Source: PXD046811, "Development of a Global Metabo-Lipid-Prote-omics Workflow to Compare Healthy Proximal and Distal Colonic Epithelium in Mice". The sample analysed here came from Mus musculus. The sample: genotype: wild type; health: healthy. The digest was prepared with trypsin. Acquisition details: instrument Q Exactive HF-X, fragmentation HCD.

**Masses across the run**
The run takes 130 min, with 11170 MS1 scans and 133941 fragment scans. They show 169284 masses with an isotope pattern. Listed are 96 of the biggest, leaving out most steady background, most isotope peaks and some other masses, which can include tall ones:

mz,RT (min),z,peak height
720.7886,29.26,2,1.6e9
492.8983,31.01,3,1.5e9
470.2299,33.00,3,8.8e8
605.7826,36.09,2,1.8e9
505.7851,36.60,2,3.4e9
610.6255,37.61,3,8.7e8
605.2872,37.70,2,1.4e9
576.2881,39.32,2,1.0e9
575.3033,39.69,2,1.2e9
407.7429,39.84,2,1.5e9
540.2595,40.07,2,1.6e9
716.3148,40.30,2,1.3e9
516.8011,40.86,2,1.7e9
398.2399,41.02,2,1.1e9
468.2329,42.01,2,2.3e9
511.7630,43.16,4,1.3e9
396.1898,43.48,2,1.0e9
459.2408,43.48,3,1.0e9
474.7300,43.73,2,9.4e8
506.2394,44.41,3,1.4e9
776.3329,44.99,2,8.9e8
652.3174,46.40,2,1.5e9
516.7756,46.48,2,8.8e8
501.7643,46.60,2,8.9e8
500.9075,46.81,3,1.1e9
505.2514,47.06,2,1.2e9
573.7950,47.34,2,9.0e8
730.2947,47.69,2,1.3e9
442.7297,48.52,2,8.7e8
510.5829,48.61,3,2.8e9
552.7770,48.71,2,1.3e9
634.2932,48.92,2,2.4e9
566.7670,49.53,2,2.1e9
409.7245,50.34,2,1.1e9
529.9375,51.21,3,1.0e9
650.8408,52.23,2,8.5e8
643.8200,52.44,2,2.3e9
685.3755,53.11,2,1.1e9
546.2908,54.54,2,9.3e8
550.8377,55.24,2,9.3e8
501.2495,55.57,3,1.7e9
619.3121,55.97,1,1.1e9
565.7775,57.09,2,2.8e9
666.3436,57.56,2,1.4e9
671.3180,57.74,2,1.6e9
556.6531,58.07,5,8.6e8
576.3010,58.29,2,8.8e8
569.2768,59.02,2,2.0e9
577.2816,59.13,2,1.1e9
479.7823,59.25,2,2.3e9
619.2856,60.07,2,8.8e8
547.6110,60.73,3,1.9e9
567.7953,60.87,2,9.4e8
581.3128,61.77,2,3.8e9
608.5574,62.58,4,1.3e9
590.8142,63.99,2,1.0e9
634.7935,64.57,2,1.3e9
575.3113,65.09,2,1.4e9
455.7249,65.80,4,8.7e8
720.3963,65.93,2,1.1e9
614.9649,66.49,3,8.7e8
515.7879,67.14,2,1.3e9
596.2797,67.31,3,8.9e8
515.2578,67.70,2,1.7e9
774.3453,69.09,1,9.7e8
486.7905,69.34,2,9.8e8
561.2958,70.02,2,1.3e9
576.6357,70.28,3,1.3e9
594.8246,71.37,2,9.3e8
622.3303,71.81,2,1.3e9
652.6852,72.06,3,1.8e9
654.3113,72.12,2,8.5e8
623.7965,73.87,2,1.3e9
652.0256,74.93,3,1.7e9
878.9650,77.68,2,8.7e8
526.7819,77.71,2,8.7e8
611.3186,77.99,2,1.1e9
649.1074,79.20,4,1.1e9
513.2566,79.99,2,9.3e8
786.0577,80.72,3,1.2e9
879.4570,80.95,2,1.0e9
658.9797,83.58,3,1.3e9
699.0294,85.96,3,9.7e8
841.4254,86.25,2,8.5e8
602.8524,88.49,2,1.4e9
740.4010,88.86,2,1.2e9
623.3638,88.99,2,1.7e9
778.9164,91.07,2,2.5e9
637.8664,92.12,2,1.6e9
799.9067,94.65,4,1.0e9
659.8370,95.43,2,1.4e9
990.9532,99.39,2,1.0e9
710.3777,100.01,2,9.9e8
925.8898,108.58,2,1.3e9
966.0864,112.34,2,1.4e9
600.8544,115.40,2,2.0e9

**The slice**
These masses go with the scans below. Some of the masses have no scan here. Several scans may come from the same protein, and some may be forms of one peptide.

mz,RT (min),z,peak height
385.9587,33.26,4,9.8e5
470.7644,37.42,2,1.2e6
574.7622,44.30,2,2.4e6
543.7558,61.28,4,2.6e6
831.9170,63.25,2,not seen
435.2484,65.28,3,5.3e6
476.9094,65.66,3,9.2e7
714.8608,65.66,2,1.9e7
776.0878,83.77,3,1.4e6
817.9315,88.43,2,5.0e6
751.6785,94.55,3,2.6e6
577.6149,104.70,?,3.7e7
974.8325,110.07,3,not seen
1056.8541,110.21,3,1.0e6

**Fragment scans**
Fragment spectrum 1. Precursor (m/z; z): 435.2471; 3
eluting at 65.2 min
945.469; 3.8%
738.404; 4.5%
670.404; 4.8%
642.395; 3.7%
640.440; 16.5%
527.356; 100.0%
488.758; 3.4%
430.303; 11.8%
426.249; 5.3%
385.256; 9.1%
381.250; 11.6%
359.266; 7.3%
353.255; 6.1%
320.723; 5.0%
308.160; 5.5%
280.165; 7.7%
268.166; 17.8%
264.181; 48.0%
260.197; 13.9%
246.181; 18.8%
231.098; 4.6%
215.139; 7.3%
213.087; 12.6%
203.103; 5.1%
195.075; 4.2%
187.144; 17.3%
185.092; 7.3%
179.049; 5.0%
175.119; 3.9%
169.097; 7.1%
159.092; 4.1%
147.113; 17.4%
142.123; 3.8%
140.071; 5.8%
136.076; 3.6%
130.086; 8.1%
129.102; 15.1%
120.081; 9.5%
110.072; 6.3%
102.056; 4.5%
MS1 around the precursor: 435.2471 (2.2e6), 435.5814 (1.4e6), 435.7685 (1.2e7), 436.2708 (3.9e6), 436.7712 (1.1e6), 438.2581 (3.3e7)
Leading candidate: ITLTHTLYDVK
Confidence: 0.99
From: Kinesin family member 13B (Kif13b, A0A286YCV9)
Peak labels: 110.07: immonium H, 129.10: y1-H2O, 130.09: y1-NH3, 136.08: immonium Y, 147.11: y1, 187.14: a2, 215.14: b2, 246.18: y2, 488.76: y8++, 738.40: y6

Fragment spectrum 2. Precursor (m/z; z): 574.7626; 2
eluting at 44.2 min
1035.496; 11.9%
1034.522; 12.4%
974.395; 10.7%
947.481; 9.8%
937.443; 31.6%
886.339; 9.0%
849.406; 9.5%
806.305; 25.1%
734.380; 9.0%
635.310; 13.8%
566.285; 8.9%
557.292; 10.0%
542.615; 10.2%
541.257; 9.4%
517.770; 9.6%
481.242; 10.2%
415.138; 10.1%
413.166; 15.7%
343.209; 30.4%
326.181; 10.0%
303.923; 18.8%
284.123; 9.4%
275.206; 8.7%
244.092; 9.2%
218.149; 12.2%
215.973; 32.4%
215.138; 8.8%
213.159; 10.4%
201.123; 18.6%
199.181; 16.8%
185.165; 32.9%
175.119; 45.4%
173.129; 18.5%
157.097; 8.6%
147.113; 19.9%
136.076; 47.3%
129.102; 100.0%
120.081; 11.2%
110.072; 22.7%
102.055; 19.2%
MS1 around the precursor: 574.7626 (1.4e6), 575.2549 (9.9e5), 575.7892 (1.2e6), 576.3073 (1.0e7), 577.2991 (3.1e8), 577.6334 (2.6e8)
Leading candidate: C[Pyro-carbamidomethyl]RDVYEPAR
Confidence: 0.75
Close rivals: another sequence or form 0.25
From: ADP-ribosylhydrolase ARH3 (Adprs, Q8CG72), if the peptide is right
Peak labels: 102.06: immonium E, 136.08: immonium Y, 175.12: y1, 326.18: y3-NH3, 343.21: y3, 415.14: b3, 635.31: y5, 734.38: y6, 806.31: b6, 849.41: y7, 886.34: b7-NH3, 974.40: b8

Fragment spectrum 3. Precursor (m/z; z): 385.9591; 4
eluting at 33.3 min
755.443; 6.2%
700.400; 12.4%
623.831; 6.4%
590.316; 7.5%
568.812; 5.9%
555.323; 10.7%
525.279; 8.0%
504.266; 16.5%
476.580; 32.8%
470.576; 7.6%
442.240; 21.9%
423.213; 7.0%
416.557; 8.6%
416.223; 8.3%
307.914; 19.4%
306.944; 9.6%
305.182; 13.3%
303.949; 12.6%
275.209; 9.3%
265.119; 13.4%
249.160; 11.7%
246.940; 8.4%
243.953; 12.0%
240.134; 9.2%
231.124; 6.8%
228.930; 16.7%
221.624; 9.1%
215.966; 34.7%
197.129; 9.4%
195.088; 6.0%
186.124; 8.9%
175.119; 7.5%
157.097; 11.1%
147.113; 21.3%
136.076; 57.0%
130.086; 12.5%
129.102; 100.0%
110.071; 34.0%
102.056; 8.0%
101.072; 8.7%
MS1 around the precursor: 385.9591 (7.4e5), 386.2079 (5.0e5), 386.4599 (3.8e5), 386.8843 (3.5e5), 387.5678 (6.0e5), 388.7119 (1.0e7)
Leading candidate: IYEKHDSLLHGTK
Confidence: 0.99
From: DNA replication licensing factor MCM3 (Mcm3, P25206)
Peak labels: 102.06: immonium E, 110.07: immonium H, 129.10: y1-H2O, 130.09: y1-NH3, 136.08: immonium Y, 147.11: y1, 195.09: internal HG, 221.62: y4++, 249.16: a2, 305.18: y3, 442.24: y4, 476.58: y12+++, 504.27: y9++, 555.32: y5, 623.83: y11-H2O++, 755.44: y7

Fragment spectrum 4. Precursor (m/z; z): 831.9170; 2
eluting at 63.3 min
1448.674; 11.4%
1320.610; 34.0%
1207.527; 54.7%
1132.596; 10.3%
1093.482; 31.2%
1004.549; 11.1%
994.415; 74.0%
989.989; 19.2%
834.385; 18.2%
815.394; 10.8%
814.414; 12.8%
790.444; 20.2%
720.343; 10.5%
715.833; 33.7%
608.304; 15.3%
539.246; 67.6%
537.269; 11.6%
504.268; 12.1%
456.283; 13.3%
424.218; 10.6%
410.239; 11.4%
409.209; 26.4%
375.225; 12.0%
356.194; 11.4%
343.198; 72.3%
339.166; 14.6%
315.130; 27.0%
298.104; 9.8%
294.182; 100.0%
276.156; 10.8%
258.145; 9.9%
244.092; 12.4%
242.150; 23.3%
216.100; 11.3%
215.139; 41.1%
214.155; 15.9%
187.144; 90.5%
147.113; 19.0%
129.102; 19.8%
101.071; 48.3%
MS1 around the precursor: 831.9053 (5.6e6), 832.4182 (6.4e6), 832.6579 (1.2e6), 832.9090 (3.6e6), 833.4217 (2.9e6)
Leading candidate: WESQQDVSQTLVSR
Confidence: 0.50
Close rivals: RQM[Oxidation]PKDGLSEEVEK at M+1 0.10; KEAAVSVQEESDLEK at M+1 0.05; another sequence or form 0.35
The evidence is split between these peptides.
From: Kinesin family member 13B (Kif13b, A0A286YCV9), if the peptide is right
Peak labels for the leading candidate: 101.07: immonium Q, 790.44: y7, 1004.55: y9, 1132.60: y10

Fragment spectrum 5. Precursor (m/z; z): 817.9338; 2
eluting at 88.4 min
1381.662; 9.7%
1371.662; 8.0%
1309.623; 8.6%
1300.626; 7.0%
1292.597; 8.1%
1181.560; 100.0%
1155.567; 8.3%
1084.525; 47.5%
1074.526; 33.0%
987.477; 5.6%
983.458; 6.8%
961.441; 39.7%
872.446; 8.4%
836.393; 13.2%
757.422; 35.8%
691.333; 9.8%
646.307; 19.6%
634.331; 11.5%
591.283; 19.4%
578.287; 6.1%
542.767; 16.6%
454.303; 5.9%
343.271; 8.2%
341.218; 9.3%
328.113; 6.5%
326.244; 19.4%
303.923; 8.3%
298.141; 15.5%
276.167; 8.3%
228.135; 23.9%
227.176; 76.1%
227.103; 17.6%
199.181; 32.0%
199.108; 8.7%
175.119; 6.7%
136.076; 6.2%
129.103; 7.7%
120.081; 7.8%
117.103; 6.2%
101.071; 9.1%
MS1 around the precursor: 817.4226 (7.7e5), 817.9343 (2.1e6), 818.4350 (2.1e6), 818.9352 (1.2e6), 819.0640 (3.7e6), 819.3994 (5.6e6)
Leading candidate: ILVQPTFSDTWATR
Confidence: 0.99
From: Kinesin family member 13B (Kif13b, A0A286YCV9)
Peak labels: 101.07: immonium Q, 120.08: immonium F, 175.12: y1, 199.11: internal PT, 199.18: a2, 227.18: b2, 228.14: internal VQ, 276.17: y2, 326.24: b3, 341.22: internal LVQ, 454.30: b4, 591.28: y10++, 634.33: y5, 646.31: y11-H2O++, 836.39: y7, 983.46: y8, 1181.56: y10, 1292.60: y11-NH3, 1309.62: y11

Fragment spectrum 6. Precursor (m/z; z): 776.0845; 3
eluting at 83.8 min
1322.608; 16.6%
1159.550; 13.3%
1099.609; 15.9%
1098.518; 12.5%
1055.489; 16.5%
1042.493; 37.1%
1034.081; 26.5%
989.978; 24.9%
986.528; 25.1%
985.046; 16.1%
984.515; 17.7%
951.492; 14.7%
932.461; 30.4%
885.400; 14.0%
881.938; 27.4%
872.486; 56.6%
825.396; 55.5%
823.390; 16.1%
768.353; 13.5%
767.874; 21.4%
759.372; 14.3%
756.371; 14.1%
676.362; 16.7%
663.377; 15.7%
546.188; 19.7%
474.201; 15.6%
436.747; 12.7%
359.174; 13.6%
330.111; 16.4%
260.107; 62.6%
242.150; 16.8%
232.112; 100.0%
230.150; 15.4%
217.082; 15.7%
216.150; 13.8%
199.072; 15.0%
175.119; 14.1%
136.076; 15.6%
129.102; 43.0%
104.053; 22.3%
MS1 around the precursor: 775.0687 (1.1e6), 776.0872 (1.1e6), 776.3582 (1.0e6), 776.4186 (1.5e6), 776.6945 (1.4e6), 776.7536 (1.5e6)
Leading candidate: C[Carbamidomethyl]VVDVEANKVILNPVNTNLSK
Confidence: 0.90
From: Kinesin family member 13B (Kif13b, A0A286YCV9)
Peak labels: 129.10: y1-H2O, 232.11: a2, 260.11: b2, 359.17: b3, 436.75: y8++, 474.20: b4, 676.36: y6, 872.49: y8, 986.53: y9, 1034.08: y19++, 1099.61: y10

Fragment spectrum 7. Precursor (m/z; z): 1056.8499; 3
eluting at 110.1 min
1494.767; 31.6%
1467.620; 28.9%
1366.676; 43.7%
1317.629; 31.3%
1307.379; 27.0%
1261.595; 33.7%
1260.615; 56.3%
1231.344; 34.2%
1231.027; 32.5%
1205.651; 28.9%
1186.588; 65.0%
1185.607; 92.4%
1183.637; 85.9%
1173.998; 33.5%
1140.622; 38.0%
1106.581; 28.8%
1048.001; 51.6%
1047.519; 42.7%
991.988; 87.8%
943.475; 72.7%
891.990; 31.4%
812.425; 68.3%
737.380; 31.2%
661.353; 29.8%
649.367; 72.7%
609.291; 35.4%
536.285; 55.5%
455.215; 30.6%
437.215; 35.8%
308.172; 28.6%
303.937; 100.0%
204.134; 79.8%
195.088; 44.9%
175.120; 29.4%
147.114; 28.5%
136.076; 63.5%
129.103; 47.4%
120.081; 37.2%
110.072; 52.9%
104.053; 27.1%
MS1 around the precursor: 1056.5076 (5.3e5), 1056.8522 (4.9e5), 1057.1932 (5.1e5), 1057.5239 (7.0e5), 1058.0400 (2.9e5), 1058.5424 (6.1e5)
Leading candidate: HGLEVIYMIEPIDEYC[Carbamidomethyl]VQQLKEFEGK at M+1
Confidence: 0.85
Close rivals: another sequence or form 0.15
From: Heat shock protein HSP 90-alpha (Hsp90aa1, P07901)
Peak labels: 104.05: immonium M, 110.07: immonium H, 120.08: immonium F, 129.10: y1-H2O, 136.08: immonium Y, 147.11: y1, 195.09: b2, 204.13: y2, 308.17: b3, 437.22: b4, 455.22: internal EPID, 536.29: b5, 609.29: y5, 649.37: b6, 737.38: y6, 812.43: b7, 943.48: b8, 991.99: y16++, 1048.00: y17-NH3++, 1106.58: y9, 1185.61: b10, 1205.65: y10

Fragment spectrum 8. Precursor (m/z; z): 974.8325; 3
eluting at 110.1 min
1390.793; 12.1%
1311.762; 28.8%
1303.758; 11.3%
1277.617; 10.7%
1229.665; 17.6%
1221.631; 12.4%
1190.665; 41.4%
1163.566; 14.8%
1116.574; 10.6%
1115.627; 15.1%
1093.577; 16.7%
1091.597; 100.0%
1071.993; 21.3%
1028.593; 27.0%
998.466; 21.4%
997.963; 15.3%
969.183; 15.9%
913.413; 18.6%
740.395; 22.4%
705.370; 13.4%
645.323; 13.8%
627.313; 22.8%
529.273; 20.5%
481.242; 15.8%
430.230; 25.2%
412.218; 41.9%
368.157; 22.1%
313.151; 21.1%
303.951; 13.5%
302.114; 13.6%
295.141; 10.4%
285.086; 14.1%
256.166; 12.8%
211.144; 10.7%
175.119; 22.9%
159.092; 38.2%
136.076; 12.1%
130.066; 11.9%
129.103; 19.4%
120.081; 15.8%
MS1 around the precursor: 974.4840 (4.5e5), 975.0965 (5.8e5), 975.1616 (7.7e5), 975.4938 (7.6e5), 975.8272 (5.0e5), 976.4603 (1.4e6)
Leading candidate: AALLEVFQEAHEQSVGMLHLTESINR
Confidence: 0.60
Close rivals: another sequence or form 0.40
From: DNA replication licensing factor MCM3 (Mcm3, P25206), if the peptide is right
Peak labels: 120.08: immonium F, 175.12: y1, 256.17: b3, 627.31: y11-NH3++, 1093.58: b20-H2O++, 1163.57: y20++, 1277.62: y22++

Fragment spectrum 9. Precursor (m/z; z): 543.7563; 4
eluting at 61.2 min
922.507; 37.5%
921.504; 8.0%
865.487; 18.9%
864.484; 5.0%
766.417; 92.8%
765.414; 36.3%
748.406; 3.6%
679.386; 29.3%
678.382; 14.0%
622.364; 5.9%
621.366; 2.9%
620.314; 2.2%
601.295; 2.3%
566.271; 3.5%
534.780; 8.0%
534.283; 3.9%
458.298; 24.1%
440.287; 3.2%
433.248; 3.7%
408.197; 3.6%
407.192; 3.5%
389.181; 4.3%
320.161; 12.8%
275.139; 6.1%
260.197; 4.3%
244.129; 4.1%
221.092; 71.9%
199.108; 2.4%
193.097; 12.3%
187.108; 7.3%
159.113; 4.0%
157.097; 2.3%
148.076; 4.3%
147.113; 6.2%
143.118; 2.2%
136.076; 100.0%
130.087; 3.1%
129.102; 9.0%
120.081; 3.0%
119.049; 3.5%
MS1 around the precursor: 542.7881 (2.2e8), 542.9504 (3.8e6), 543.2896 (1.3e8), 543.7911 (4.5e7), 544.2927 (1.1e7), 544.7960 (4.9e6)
Leading candidate: HDKTEDDADREAQLLEMR
Confidence: 0.45
Close rivals: FADDTYTESYISTIGVDFK 0.15; another sequence or form 0.40
The evidence is split between these peptides.
From: Kinesin family member 13B (Kif13b, A0A286YCV9), if the peptide is right
Peak labels for the leading candidate: no ion series assigned
Probable second peptide in the scan: YGVSGYPTLK, 2+, precursor 542.79. Ions: 147.11: y1, 221.09: b2, 260.20: y2, 320.16: b3, 407.19: b4, 458.30: y4, 678.38: y6, 765.41: y7, 864.48: y8, 921.50: y9

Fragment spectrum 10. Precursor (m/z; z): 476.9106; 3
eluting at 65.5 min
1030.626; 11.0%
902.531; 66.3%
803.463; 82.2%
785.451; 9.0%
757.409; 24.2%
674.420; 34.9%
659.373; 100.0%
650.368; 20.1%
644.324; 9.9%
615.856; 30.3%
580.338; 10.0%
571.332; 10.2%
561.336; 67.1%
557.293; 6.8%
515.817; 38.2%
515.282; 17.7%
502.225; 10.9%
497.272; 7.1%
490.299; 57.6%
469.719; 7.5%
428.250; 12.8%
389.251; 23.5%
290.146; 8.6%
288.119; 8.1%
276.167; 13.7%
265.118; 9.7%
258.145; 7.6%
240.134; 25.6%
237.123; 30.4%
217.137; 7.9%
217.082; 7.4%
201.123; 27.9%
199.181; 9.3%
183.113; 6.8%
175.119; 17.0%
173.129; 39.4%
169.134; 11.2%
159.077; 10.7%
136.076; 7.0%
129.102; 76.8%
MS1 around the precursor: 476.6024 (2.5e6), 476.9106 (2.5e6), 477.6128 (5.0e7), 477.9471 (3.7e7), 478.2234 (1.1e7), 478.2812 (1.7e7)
Leading candidate: TYIIGELHPDDR
Confidence: 0.90
From: Cytochrome b5 (Cyb5a, P56395)
Peak labels: 136.08: immonium Y, 175.12: y1, 237.12: a2, 265.12: b2, 290.15: y2, 469.72: y8++, 502.23: y4

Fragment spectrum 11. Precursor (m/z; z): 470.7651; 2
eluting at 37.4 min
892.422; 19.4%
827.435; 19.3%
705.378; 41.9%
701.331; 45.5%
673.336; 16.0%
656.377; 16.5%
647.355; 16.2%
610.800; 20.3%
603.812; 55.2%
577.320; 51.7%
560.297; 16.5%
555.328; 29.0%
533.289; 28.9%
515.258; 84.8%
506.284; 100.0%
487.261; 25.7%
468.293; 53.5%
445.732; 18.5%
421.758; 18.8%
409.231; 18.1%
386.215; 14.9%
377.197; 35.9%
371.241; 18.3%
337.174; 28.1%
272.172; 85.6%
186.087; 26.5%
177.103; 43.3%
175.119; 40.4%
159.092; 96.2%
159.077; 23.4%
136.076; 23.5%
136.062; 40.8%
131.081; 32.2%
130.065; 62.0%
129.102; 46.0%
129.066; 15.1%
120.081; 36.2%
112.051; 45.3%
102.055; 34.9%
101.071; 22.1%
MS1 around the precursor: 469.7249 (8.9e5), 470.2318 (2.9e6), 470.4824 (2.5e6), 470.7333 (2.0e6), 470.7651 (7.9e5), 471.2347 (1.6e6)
Leading candidate: LGNTSPVPR
Confidence: 0.99
From: Centrosomal protein of 170 kDa protein B (Cep170b, Q80U49)
Peak labels: 175.12: y1, 272.17: y2, 371.24: y3, 377.20: y7-NH3++, 468.29: y4, 555.33: y5, 656.38: y6, 827.44: y8
Probable second peptide in the scan: TRQEWESAGQQAPHPR, 4+, precursor 470.23. Ions: 386.22: b3, 409.23: y3, 506.28: y4, 515.26: b4, 577.32: y5, 705.38: y6

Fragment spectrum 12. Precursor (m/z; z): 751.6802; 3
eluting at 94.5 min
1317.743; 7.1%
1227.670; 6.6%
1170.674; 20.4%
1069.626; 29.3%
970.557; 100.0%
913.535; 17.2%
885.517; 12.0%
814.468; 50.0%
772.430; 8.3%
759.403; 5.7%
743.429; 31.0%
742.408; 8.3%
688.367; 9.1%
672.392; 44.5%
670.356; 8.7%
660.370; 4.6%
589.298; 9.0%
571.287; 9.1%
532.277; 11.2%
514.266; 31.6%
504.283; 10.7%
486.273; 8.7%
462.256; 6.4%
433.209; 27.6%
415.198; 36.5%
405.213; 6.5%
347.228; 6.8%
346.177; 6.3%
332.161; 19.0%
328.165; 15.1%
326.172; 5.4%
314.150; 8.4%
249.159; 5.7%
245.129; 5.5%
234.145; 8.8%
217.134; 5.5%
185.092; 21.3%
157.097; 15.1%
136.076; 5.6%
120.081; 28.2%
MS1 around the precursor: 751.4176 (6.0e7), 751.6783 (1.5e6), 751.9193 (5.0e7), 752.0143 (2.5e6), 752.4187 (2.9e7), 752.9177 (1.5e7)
Leading candidate: not identified
Part of the spectrum fits: SPFTVGVAAPLDLSK, 2+, precursor 751.42. Ions: 185.09: b2, 234.15: y2, 332.16: b3, 347.23: y3, 433.21: b4, 462.26: y4, 532.28: b5, 589.30: b6, 672.39: y6, 688.37: b7, 743.43: y7, 759.40: b8, 814.47: y8, 913.54: y9, 970.56: y10, 1069.63: y11, 1170.67: y12, 1317.74: y13

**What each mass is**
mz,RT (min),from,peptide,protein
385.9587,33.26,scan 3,IYEKHDSLLHGTK,Mcm3
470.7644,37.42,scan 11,LGNTSPVPR,Cep170b
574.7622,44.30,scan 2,C[Pyro-carbamidomethyl]RDVYEPAR (uncertain),"Adprs, if the peptide is right"
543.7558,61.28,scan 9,HDKTEDDADREAQLLEMR (only a guess),"Kif13b, if the peptide is right"
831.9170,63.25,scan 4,WESQQDVSQTLVSR (uncertain),"Kif13b, if the peptide is right"
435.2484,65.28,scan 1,ITLTHTLYDVK,Kif13b
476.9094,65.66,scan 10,TYIIGELHPDDR,Cyb5a
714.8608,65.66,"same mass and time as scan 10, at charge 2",TYIIGELHPDDR,Cyb5a
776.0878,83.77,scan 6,C[Carbamidomethyl]VVDVEANKVILNPVNTNLSK,Kif13b
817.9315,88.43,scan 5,ILVQPTFSDTWATR,Kif13b
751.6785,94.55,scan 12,unknown,-
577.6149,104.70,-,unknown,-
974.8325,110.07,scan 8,AALLEVFQEAHEQSVGMLHLTESINR (uncertain),"Mcm3, if the peptide is right"
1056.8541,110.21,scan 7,HGLEVIYMIEPIDEYC[Carbamidomethyl]VQQLKEFEGK at M+1,Hsp90aa1

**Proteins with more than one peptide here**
- Scans 1, 5 and 6: 3 peptides of Kinesin family member 13B (Kif13b, A0A286YCV9). These scans cover residues 26-46, 228-238 and 1491-1504 of its 1847 residues. Scans 4 and 9 may belong here too.